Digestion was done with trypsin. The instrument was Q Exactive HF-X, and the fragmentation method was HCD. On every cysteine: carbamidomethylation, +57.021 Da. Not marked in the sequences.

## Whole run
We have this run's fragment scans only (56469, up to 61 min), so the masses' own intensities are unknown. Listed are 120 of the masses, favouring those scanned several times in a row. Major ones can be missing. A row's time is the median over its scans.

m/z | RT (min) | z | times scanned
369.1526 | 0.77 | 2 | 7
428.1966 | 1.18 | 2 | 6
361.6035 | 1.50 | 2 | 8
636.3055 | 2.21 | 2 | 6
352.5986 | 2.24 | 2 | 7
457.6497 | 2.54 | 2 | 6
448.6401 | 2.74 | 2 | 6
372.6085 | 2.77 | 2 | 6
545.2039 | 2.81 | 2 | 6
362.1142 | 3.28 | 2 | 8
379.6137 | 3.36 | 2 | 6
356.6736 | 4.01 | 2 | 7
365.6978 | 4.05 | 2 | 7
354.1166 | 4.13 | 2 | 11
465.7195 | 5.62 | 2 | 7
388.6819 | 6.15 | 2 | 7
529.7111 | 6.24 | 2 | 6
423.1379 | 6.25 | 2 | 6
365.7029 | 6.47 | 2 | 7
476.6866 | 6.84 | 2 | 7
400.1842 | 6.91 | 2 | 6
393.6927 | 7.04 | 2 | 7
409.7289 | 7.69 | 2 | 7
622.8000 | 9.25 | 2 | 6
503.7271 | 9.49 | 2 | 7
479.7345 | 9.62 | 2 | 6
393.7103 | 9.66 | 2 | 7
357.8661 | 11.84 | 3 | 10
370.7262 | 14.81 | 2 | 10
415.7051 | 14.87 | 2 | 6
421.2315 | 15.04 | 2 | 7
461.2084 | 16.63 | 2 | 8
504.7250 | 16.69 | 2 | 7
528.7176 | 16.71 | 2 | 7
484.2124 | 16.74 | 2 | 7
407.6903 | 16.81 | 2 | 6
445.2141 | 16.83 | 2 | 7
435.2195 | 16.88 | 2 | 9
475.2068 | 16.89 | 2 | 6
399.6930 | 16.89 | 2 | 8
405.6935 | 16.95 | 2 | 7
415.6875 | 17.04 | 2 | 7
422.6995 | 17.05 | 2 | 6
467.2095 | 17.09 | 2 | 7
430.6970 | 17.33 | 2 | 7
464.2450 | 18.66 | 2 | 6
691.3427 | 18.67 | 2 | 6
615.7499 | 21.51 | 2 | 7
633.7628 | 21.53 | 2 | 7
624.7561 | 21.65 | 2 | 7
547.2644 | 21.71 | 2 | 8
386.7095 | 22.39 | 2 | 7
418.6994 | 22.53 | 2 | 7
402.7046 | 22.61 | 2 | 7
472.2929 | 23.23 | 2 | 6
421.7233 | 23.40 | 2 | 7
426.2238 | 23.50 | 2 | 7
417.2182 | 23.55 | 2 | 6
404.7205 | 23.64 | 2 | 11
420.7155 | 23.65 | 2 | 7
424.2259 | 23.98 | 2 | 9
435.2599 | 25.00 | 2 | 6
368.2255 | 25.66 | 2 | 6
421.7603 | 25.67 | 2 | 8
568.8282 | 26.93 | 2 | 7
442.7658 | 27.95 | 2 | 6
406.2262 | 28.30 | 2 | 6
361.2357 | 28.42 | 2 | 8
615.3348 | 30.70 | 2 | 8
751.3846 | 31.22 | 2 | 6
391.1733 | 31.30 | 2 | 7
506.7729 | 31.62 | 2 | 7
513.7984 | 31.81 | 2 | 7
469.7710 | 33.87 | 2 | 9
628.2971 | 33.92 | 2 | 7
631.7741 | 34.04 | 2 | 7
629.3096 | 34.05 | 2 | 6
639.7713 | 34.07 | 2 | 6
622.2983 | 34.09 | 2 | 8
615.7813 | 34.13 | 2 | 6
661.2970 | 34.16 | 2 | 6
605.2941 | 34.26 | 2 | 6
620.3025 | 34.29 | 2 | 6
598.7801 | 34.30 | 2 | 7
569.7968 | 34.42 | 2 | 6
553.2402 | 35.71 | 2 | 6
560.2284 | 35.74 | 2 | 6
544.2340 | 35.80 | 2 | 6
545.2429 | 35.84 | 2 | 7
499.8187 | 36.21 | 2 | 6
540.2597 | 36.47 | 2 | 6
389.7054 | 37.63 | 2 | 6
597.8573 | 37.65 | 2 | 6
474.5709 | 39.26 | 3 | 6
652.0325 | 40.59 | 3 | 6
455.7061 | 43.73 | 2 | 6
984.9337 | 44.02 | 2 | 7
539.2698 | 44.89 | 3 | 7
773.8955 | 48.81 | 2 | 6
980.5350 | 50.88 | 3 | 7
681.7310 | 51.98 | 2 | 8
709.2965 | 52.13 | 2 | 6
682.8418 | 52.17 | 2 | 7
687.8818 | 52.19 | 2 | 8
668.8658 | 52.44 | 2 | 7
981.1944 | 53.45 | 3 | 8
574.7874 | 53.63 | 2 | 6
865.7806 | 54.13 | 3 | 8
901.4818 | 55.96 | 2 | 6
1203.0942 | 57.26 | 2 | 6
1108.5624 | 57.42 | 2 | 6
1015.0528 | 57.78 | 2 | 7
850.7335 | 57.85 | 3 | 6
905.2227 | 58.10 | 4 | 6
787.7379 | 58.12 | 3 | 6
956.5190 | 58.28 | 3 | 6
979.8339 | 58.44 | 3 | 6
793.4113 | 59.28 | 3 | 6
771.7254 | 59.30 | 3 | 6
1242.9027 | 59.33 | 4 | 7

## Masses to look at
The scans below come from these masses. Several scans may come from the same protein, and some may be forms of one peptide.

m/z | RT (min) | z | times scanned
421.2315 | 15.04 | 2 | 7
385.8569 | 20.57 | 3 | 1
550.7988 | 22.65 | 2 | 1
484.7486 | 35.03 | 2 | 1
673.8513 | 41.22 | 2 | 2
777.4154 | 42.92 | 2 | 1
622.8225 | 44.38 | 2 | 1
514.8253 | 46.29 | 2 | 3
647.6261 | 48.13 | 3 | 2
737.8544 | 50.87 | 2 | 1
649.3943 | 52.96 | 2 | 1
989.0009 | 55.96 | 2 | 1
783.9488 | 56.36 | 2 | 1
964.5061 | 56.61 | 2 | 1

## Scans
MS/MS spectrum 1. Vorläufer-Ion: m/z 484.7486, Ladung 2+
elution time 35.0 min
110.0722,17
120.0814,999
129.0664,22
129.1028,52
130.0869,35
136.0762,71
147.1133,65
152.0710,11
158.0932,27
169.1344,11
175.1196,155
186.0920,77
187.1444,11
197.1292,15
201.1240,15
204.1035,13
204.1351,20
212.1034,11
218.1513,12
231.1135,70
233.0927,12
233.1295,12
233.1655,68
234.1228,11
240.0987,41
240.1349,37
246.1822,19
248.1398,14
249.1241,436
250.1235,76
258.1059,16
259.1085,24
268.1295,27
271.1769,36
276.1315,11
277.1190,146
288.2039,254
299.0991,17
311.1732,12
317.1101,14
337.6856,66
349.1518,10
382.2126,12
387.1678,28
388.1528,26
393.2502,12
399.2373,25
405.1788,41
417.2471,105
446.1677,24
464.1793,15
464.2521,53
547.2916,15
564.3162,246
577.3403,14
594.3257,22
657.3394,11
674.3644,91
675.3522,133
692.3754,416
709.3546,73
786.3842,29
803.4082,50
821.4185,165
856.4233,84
Shortlist: {"FEQFELR": 0.99}
Fragment ions: y1 = 175.1196; y2 = 288.2039; y3 = 417.2471; y4 = 564.3162; y5 = 692.3754; y6 = 821.4185; b2 = 277.1190; b3 = 405.1788; y1-NH3 = 158.0932; y2-NH3 = 271.1769; y3-H2O = 399.2373; y4-NH3 = 547.2916; y5-H2O = 674.3644; y5-NH3 = 675.3522; y5-H2O²⁺ = 337.6856; y6-H2O = 803.4082; b2-H2O = 259.1085; b3-H2O = 387.1678; b3-NH3 = 388.1528; a2 = 249.1241; imm. F = 120.0814

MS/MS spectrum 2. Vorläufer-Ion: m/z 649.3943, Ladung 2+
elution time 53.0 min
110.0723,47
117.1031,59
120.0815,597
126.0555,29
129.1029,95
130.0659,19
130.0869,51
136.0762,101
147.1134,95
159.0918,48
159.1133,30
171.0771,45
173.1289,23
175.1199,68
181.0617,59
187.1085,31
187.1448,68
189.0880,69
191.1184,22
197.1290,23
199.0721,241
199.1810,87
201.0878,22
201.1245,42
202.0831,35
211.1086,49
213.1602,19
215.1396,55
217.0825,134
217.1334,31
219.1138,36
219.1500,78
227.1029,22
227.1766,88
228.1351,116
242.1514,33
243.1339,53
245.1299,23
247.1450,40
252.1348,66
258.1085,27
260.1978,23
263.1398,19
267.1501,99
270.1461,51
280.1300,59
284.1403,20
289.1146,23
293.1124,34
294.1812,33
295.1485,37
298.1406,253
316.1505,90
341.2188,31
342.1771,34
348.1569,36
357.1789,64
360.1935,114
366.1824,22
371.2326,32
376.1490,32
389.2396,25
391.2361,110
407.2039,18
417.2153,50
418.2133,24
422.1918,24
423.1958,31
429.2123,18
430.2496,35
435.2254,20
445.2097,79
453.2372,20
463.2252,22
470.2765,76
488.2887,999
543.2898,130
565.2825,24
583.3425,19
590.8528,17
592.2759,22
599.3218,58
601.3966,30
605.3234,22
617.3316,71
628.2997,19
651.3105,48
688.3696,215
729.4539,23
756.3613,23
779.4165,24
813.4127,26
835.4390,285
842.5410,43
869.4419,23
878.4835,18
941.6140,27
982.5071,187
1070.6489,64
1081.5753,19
Shortlist: {"VQEVLQLVELK": 0.90}
Fragment ions: y1 = 147.1134; y2 = 260.1978; y3 = 389.2396; y5 = 601.3966; y6 = 729.4539; y7 = 842.5410; y8 = 941.6140; y9 = 1070.6489; b2 = 228.1351; b3 = 357.1789; y1-H2O = 129.1029; y1-NH3 = 130.0869; y3-H2O = 371.2326; y10-H2O²⁺ = 590.8528; b2-NH3 = 211.1086
Likely also present: ESVFFAEPPFK (2+, m/z 649.33): b2 = 217.0825; y2 = 294.1812; b3 = 316.1505; y3 = 391.2361; y4 = 488.2887; y5 = 617.3316; y6 = 688.3696; y7 = 835.4390; y8 = 982.5071; y9 = 1081.5753

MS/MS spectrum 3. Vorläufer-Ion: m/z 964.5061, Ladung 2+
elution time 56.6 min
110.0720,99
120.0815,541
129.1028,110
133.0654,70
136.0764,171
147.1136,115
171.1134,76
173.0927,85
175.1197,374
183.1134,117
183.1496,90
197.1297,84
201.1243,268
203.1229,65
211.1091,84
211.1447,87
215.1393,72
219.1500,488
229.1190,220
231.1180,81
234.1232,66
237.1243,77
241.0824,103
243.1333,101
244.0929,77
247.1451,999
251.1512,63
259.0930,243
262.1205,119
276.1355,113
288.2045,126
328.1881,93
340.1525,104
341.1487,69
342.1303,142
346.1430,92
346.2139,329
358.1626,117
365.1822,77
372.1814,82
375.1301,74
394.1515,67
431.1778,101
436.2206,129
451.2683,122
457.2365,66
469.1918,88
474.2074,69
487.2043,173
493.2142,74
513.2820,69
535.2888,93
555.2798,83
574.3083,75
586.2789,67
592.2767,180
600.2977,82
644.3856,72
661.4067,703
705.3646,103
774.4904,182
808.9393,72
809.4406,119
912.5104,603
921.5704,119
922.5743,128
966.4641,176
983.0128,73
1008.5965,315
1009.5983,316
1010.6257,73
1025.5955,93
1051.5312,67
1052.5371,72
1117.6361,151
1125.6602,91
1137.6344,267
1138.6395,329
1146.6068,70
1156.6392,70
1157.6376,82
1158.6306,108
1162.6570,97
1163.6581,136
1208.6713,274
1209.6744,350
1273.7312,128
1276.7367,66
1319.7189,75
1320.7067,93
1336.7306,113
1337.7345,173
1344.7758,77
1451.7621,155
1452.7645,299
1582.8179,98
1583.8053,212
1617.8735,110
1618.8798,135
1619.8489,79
Shortlist: {"VFVMDQAESFLPLYLR": 0.99}
Fragment ions: y1 = 175.1197; y2 = 288.2045; y3 = 451.2683; y5 = 661.4067; y6 = 774.4904; y8 = 1008.5965; y9 = 1137.6344; y10 = 1208.6713; y11 = 1336.7306; y12 = 1451.7621; b2 = 247.1451; b3 = 346.2139; b5 = 592.2767; y5-NH3 = 644.3856; a2 = 219.1500; internal VMD = 346.1430; internal VMDQ = 474.2074; internal FVMD = 493.2142; imm. F = 120.0815; imm. Y = 136.0764; y8 isotope = 1009.5983; y9 isotope = 1138.6395; y10 isotope = 1209.6744; y11 isotope = 1337.7345

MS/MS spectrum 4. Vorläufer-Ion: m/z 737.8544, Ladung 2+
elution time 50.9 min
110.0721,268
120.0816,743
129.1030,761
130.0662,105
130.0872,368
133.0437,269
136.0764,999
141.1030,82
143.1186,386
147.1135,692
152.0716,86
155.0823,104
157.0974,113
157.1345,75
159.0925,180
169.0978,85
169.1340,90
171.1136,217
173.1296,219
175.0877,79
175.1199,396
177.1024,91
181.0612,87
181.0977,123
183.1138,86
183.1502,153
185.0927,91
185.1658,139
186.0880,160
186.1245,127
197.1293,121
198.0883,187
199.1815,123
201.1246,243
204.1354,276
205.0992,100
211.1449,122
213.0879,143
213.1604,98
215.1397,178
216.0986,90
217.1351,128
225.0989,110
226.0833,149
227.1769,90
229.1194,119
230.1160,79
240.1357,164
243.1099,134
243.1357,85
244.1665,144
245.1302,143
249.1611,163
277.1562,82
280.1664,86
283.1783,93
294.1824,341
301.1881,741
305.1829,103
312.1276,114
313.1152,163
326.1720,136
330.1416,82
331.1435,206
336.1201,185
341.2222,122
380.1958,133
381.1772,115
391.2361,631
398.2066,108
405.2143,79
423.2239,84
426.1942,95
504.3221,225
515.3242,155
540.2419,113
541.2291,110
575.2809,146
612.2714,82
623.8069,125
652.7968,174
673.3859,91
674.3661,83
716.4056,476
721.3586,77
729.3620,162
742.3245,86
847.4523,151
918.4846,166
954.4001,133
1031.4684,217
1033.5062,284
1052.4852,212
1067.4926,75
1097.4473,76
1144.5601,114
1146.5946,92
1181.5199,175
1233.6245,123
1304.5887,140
Shortlist: {"[Gln->pyro-Glu]-QNSIDAM[Oxidation]PDLPFK": 0.99}
Fragment ions: y1 = 147.1135; y2 = 294.1824; y3 = 391.2361; y4 = 504.3221; y6 = 716.4056; b2 = 226.0833; b3 = 313.1152; b5 = 541.2291; b6 = 612.2714; b11 = 1181.5199; y1-H2O = 129.1030; y1-NH3 = 130.0872; y2-NH3 = 277.1562; a2 = 198.0883; internal PDL = 326.1720; internal PDLP = 423.2239; imm. F = 120.0816

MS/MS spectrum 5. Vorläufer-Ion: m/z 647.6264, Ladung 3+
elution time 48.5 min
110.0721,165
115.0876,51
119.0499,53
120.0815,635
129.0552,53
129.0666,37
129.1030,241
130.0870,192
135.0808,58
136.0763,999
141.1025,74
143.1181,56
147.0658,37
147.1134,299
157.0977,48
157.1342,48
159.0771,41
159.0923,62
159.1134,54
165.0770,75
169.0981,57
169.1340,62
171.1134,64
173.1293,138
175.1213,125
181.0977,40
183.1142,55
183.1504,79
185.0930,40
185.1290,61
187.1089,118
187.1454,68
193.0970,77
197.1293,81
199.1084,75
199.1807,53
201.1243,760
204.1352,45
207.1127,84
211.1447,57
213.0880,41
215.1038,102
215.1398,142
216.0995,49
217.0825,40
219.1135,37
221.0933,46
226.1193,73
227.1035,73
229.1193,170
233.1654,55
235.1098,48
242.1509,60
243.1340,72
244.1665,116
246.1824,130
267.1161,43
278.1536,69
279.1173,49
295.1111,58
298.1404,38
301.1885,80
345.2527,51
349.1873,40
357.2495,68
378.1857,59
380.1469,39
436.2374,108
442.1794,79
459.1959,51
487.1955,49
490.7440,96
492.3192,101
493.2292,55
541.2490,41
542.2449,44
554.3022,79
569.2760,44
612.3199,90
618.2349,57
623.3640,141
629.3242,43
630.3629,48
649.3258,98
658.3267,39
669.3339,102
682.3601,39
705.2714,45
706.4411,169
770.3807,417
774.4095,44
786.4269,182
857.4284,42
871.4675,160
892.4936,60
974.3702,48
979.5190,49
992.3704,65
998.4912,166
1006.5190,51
Shortlist: {"FSDHMSETGYYMFVVK": 0.99}
Fragment ions: y1 = 147.1134; y2 = 246.1824; y3 = 345.2527; y3²⁺ = 173.1293; y4 = 492.3192; y5 = 623.3640; y6 = 786.4269; y8 = 1006.5190; b2 = 235.1098; b4 = 487.1955; b5 = 618.2349; b6 = 705.2714; b9 = 992.3704; y1-H2O = 129.1030; y1-NH3 = 130.0870; b9-H2O = 974.3702; a2 = 207.1127; internal MFV = 378.1857; internal YMF = 442.1794; internal YMFV = 541.2490; imm. H = 110.0721; imm. F = 120.0815; imm. Y = 136.0763

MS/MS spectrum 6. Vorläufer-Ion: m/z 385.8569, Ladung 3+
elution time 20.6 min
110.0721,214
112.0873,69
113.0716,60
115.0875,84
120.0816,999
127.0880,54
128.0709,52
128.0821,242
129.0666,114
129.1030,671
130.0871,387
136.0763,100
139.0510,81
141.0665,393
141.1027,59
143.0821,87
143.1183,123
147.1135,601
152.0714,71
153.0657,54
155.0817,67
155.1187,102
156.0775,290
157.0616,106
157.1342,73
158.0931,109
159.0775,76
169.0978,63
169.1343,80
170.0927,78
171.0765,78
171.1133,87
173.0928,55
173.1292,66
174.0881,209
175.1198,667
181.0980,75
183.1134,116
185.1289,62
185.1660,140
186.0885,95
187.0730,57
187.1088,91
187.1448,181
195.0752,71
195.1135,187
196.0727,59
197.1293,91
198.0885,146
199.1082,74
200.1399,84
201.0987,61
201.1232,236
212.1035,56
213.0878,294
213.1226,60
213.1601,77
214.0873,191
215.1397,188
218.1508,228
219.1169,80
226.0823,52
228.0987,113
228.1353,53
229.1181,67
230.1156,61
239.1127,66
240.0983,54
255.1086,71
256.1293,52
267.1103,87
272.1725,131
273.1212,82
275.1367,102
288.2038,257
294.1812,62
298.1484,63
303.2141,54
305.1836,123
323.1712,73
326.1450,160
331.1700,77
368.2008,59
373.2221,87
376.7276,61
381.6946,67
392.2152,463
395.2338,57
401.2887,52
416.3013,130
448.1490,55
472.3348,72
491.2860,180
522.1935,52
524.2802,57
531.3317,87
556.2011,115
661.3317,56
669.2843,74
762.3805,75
Shortlist: {"FM[Oxidation]VTHETFK": 0.98}
Fragment ions: y1 = 147.1135; y2 = 294.1812; y3 = 395.2338; y5 = 661.3317; y5²⁺ = 331.1700; y6 = 762.3805; y6²⁺ = 381.6946; y1-H2O = 129.1030; y1-NH3 = 130.0871; imm. H = 110.0721; imm. F = 120.0816

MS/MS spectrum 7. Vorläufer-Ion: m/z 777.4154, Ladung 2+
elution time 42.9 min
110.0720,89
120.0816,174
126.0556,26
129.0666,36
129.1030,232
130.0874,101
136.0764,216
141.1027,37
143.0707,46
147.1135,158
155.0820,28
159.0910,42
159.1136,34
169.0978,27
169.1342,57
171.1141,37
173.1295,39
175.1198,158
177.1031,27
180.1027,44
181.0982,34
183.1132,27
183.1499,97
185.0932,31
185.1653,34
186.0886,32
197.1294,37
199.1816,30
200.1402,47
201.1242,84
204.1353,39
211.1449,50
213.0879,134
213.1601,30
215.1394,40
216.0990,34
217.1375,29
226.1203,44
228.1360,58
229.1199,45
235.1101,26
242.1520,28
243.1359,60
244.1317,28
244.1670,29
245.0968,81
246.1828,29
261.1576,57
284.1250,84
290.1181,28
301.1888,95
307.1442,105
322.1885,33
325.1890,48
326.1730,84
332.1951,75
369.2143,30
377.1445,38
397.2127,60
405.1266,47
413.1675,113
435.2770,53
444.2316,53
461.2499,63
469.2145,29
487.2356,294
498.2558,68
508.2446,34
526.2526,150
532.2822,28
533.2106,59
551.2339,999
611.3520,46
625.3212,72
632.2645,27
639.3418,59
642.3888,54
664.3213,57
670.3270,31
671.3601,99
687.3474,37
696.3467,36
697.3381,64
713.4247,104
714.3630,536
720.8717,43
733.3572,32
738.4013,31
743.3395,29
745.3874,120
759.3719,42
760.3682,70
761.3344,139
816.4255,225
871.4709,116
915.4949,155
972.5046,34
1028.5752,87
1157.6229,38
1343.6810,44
Shortlist: {"LPDAELVAGNLEANK": 0.99}
Fragment ions: y1 = 147.1135; y2 = 261.1576; y3 = 332.1951; y7 = 745.3874; y8 = 816.4255; y9 = 915.4949; y10 = 1028.5752; y11 = 1157.6229; y13 = 1343.6810; y14²⁺ = 720.8717; b2 = 211.1449; b3 = 326.1730; b4 = 397.2127; b5 = 526.2526; b6 = 639.3418; b7 = 738.4013; y1-H2O = 129.1030; y1-NH3 = 130.0874; y2-NH3 = 244.1317; b5-H2O = 508.2446; a2 = 183.1499; a4 = 369.2143; a5 = 498.2558; internal VAG = 228.1360; internal PDA = 284.1250; internal PDAE = 413.1675; internal PDAELV = 625.3212

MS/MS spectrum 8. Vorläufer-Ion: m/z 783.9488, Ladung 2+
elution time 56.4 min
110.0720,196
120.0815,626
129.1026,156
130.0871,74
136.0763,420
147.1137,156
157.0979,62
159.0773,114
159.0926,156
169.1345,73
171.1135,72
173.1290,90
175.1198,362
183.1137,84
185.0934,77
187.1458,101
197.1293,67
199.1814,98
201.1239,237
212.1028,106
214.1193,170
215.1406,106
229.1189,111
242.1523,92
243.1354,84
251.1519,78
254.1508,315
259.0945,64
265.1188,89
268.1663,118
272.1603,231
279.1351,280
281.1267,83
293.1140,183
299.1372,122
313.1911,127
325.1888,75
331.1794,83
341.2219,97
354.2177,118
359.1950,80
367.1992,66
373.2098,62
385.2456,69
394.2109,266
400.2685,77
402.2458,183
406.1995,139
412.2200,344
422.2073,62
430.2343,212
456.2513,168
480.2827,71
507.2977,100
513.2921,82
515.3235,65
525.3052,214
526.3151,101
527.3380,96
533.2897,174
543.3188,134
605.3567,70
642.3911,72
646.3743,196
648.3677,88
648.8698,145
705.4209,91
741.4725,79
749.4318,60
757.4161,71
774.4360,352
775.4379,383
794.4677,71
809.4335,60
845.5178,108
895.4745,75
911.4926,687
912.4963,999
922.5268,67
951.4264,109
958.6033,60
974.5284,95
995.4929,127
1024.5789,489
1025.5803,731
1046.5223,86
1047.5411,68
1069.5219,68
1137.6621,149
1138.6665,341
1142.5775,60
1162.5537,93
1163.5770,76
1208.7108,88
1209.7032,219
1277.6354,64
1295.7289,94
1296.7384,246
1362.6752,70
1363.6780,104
Shortlist: {"GTLSAIIHQLMGGLR": 0.99}
Fragment ions: y1 = 175.1198; y4 = 402.2458; y5 = 533.2897; y6 = 646.3743; y7 = 774.4360; y8 = 911.4926; y8²⁺ = 456.2513; y9 = 1024.5789; y10 = 1137.6621; y11 = 1208.7108; y12 = 1295.7289; y12²⁺ = 648.3677; b2 = 159.0773; b3 = 272.1603; b4 = 359.1950; b5 = 430.2343; b6 = 543.3188; y7-NH3 = 757.4161; b3-H2O = 254.1508; b5-H2O = 412.2200; b6-H2O = 525.3052; a6 = 515.3235; precursor-NH3²⁺ = 775.4379; internal TLSA = 373.2098; internal LSAI = 385.2456; imm. H = 110.0720

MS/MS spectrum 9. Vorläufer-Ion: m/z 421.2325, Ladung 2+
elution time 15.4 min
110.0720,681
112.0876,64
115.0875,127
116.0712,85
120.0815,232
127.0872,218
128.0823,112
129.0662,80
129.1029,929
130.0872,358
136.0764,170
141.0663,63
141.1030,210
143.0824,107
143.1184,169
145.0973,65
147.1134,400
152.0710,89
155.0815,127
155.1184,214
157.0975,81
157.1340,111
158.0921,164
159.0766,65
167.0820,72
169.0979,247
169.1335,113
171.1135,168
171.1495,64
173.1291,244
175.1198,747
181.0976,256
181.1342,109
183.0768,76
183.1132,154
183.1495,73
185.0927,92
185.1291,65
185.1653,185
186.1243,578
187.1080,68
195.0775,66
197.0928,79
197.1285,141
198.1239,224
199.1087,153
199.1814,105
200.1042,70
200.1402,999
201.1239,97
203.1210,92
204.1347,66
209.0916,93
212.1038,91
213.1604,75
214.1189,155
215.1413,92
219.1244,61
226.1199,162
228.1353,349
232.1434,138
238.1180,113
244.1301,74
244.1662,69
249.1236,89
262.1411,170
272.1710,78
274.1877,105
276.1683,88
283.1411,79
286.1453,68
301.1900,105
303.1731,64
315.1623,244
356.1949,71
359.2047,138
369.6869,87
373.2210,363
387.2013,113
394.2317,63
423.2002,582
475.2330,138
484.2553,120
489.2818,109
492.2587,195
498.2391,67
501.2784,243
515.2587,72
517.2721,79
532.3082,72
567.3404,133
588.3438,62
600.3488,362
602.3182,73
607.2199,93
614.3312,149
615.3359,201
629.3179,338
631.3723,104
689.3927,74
Shortlist: {"NLVQDPR": 0.95}
Fragment ions: y1 = 175.1198; y2 = 272.1710; y3 = 387.2013; y4 = 515.2587; y5 = 614.3312; b2 = 228.1353; y1-NH3 = 158.0921; y4-NH3 = 498.2391; a2 = 200.1402; imm. R-NH3 = 112.0876

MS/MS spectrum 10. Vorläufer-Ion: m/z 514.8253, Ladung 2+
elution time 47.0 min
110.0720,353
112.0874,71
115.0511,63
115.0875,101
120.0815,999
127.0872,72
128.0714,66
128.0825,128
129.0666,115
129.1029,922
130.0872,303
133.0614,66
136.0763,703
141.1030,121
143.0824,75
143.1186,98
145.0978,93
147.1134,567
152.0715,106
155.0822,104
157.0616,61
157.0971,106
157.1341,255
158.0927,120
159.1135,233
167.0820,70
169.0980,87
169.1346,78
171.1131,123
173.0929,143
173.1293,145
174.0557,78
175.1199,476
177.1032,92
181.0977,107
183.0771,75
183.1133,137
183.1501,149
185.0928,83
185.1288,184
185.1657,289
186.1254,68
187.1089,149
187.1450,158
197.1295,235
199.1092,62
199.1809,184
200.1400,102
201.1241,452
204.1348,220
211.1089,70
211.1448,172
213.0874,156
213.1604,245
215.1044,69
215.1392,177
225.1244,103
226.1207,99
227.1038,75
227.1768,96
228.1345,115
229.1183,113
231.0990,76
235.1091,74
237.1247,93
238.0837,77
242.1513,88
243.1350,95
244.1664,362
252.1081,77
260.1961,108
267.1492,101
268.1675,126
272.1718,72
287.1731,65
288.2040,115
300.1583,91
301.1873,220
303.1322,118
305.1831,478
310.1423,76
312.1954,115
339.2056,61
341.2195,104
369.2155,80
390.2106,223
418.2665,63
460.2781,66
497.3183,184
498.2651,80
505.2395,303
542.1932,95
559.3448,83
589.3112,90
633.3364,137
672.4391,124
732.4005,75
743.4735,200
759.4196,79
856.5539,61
Shortlist: {"ATIAIVAELK": 0.90}
Fragment ions: y1 = 147.1134; y2 = 260.1961; y4 = 460.2781; y5 = 559.3448; y6 = 672.4391; y7 = 743.4735; y8 = 856.5539; b2 = 173.0929; y1-H2O = 129.1029; y1-NH3 = 130.0872; b2-H2O = 155.0822; b3-H2O = 268.1675; b4-H2O = 339.2056; a2 = 145.0978

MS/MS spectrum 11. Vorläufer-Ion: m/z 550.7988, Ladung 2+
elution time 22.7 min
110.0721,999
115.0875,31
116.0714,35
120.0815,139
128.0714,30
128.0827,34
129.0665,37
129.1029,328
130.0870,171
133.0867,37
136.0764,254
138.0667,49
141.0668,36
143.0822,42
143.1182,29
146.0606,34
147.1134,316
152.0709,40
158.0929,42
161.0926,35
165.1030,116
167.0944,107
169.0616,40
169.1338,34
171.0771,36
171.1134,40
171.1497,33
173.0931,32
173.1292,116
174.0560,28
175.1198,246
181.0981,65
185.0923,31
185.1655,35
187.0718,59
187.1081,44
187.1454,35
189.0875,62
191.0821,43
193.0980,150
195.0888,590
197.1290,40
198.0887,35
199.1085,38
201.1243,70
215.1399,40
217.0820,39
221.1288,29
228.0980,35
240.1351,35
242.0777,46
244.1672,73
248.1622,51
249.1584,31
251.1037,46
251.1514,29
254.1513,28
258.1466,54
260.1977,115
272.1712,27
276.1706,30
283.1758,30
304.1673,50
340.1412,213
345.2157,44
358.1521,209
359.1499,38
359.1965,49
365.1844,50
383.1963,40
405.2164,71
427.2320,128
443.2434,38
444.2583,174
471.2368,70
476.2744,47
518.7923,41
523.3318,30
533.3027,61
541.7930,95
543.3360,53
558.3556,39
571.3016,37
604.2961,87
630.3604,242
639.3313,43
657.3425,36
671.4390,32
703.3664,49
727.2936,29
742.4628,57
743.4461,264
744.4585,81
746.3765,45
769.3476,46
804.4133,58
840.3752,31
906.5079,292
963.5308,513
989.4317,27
Shortlist: {"HGYLSVPTAR": 0.99}
Fragment ions: y1 = 175.1198; y4 = 444.2583; y6 = 630.3604; y7 = 743.4461; y8 = 906.5079; y9 = 963.5308; b2 = 195.0888; b3 = 358.1521; b4 = 471.2368; b6 = 657.3425; y1-NH3 = 158.0929; y4-NH3 = 427.2320; b3-H2O = 340.1412; b6-H2O = 639.3313; a2 = 167.0944; a4 = 443.2434; precursor-H2O²⁺ = 541.7930; internal VP-CO = 169.1338; internal PT-CO = 171.1134; internal TA = 173.0931; internal LS-CO = 173.1292; internal PT-H2O = 181.0981; internal SV = 187.1081; internal VP = 197.1290; internal PT = 199.1085; internal LS = 201.1243; imm. H = 110.0721; imm. Y = 136.0764

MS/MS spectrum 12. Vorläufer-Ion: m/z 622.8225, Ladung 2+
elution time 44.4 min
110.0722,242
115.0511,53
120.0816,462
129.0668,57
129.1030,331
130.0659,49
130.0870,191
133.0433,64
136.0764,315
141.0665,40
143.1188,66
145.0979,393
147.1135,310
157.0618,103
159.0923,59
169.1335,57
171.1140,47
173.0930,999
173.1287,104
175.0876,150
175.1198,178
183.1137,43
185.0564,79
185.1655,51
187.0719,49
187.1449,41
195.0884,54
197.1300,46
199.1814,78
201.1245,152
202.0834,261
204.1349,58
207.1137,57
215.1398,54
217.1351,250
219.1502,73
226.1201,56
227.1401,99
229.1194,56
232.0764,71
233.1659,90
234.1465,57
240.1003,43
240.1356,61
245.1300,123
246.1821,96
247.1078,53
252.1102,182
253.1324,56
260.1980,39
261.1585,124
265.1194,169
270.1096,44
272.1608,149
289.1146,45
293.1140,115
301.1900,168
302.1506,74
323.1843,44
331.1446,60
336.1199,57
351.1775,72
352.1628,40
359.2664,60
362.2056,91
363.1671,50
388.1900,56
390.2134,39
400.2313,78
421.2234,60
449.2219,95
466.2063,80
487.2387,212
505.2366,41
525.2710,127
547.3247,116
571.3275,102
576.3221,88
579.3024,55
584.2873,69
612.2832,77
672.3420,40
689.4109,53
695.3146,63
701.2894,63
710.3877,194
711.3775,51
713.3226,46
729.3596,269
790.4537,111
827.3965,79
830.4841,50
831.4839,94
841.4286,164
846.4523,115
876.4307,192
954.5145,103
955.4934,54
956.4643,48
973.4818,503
Shortlist: {"TAVPFGFYTNK": 0.99}
Fragment ions: y1 = 147.1135; y2 = 261.1585; y3 = 362.2056; y4 = 525.2710; y5 = 672.3420; y6 = 729.3596; y7 = 876.4307; y8 = 973.4818; b2 = 173.0930; b3 = 272.1608; y1-H2O = 129.1030; y1-NH3 = 130.0870; y8-NH3 = 956.4643; a2 = 145.0979; internal PFG = 302.1506; internal PFGF = 449.2219; internal PFGFY = 612.2832; imm. F = 120.0816; imm. Y = 136.0764

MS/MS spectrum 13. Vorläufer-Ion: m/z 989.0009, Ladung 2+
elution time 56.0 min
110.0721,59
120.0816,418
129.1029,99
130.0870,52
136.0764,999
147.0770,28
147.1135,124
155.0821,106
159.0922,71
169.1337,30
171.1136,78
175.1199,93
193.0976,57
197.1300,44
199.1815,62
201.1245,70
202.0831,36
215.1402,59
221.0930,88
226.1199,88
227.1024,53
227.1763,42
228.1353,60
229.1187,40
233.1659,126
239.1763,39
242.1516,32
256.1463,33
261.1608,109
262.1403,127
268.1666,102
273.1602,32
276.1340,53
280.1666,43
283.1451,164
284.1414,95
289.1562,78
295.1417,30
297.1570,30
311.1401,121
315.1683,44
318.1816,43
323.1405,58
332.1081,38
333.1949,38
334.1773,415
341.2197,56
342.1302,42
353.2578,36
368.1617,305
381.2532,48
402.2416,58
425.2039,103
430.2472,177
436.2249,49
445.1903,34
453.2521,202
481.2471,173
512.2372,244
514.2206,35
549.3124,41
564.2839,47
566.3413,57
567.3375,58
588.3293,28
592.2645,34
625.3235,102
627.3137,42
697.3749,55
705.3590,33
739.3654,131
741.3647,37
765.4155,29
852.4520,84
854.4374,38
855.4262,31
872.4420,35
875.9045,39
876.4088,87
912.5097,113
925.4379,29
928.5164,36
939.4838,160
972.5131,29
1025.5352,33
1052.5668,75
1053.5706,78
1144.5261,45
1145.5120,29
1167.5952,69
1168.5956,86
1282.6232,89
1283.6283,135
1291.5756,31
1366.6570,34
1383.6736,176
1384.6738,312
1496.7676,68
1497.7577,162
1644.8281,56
Shortlist: {"IGYFLTDDLSLNLSYDK": 0.99}
Fragment ions: y1 = 147.1135; y2 = 262.1403; y3 = 425.2039; y4 = 512.2372; y5 = 625.3235; y6 = 739.3654; y7 = 852.4520; y8 = 939.4838; y9 = 1052.5668; y10 = 1167.5952; y11 = 1282.6232; y12 = 1383.6736; y13 = 1496.7676; b2 = 171.1136; b3 = 334.1773; b4 = 481.2471; b8 = 925.4379; y1-H2O = 129.1029; y1-NH3 = 130.0870; a4 = 453.2521; internal GY-CO = 193.0976; internal LT-H2O = 197.1300; internal LS = 201.1245; internal LT = 215.1402; internal GY = 221.0930; internal LN = 228.1353; internal DL = 229.1187; internal FL-CO = 233.1659; internal FL = 261.1608; internal YF-CO = 283.1451; internal SLN-H2O = 297.1570; internal YF = 311.1401; internal SLN = 315.1683; internal TDD = 332.1081; internal LNL = 341.2197; internal GYF = 368.1617; imm. F = 120.0816; imm. Y = 136.0764; y9 isotope = 1053.5706; y10 isotope = 1168.5956; y11 isotope = 1283.6283

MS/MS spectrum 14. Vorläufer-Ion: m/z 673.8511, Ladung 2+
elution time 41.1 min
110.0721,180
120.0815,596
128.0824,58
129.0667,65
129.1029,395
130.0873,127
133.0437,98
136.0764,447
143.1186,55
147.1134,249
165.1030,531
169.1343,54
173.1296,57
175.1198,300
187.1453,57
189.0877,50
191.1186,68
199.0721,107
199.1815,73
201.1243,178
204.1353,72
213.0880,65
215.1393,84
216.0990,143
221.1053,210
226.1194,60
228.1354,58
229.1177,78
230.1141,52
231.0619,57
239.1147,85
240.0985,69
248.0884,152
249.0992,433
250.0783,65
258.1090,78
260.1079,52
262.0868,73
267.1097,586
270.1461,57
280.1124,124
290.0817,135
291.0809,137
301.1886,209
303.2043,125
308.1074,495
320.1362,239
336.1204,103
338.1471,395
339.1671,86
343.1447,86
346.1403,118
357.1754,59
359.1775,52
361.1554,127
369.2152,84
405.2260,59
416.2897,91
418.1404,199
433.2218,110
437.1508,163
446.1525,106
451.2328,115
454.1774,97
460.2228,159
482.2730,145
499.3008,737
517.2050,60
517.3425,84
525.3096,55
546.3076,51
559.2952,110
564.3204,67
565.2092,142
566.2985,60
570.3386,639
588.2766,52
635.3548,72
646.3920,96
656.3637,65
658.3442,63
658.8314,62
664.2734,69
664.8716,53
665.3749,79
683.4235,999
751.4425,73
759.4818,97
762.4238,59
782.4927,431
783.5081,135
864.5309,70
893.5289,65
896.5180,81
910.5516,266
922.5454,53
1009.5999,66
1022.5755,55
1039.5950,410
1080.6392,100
Shortlist: {"FCEQVLAPLNR": 0.99}
Fragment ions: y1 = 175.1198; y4 = 499.3008; y5 = 570.3386; y6 = 683.4235; y7 = 782.4927; y8 = 910.5516; y9 = 1039.5950; b2 = 308.1074; b3 = 437.1508; b4 = 565.2092; b5 = 664.2734; y4-NH3 = 482.2730; y8-NH3 = 893.5289; y9-NH3 = 1022.5755; a2 = 280.1124; internal CEQ = 418.1404; imm. F = 120.0815; imm. C(cam) = 133.0437

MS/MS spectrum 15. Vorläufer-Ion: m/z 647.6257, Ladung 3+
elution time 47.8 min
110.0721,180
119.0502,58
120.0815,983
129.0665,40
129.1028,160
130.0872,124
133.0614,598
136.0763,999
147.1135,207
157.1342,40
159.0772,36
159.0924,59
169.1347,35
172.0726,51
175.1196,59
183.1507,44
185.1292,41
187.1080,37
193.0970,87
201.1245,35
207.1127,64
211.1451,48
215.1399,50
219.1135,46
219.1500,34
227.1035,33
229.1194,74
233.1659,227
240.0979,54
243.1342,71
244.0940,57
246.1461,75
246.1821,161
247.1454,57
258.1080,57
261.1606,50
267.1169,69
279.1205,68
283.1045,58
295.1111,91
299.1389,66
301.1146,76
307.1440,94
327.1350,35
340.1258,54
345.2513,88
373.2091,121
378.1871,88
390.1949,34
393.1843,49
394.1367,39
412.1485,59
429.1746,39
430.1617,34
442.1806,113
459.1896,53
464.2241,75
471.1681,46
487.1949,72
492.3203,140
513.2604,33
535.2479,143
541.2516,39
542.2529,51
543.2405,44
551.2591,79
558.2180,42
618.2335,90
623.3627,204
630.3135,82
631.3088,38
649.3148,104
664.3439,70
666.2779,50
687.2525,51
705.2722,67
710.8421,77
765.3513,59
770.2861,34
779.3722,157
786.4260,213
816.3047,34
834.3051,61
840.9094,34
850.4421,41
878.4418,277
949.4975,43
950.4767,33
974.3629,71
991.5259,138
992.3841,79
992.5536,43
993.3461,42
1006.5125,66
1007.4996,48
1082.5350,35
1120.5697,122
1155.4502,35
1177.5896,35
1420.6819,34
Same precursor as scan 5. Recurring here: scan 5's b9, y1, y2, y3, y4, y5, y6 and y8.
Shortlist: {"FSDHMSETGYYMFVVK": 0.99}
Fragment ions: y1 = 147.1135; y2 = 246.1821; y3 = 345.2513; y4 = 492.3203; y5 = 623.3627; y6 = 786.4260; y7 = 949.4975; y8 = 1006.5125; b4 = 487.1949; b5 = 618.2335; b6 = 705.2722; b7 = 834.3051; b9 = 992.3841; b10 = 1155.4502; y1-H2O = 129.1028; y1-NH3 = 130.0872; b6-H2O = 687.2525; b7-H2O = 816.3047; b9-H2O = 974.3629; a2 = 207.1127; internal TG = 159.0772; internal FV-CO = 219.1500; internal FV = 247.1454; internal YM-CO = 267.1169; internal YM = 295.1111; internal YY-CO = 299.1389; internal YY = 327.1350; internal SDH = 340.1258; internal MFV = 378.1871; internal YMF = 442.1806; internal SDHM = 471.1681; internal YMFV = 541.2516; imm. H = 110.0721; imm. F = 120.0815; imm. Y = 136.0763

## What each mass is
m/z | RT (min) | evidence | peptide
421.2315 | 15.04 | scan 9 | NLVQDPR
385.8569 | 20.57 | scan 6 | FM[Oxidation]VTHETFK
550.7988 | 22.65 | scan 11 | HGYLSVPTAR
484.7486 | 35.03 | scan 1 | FEQFELR
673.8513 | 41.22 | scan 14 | FCEQVLAPLNR
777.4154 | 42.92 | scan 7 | LPDAELVAGNLEANK
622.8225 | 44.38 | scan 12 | TAVPFGFYTNK
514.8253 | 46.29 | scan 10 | ATIAIVAELK
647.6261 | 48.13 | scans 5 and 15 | FSDHMSETGYYMFVVK
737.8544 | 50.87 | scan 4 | [Gln->pyro-Glu]-QNSIDAM[Oxidation]PDLPFK
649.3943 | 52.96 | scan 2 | VQEVLQLVELK
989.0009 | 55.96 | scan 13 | IGYFLTDDLSLNLSYDK
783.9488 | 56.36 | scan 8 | GTLSAIIHQLMGGLR
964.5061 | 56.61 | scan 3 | VFVMDQAESFLPLYLR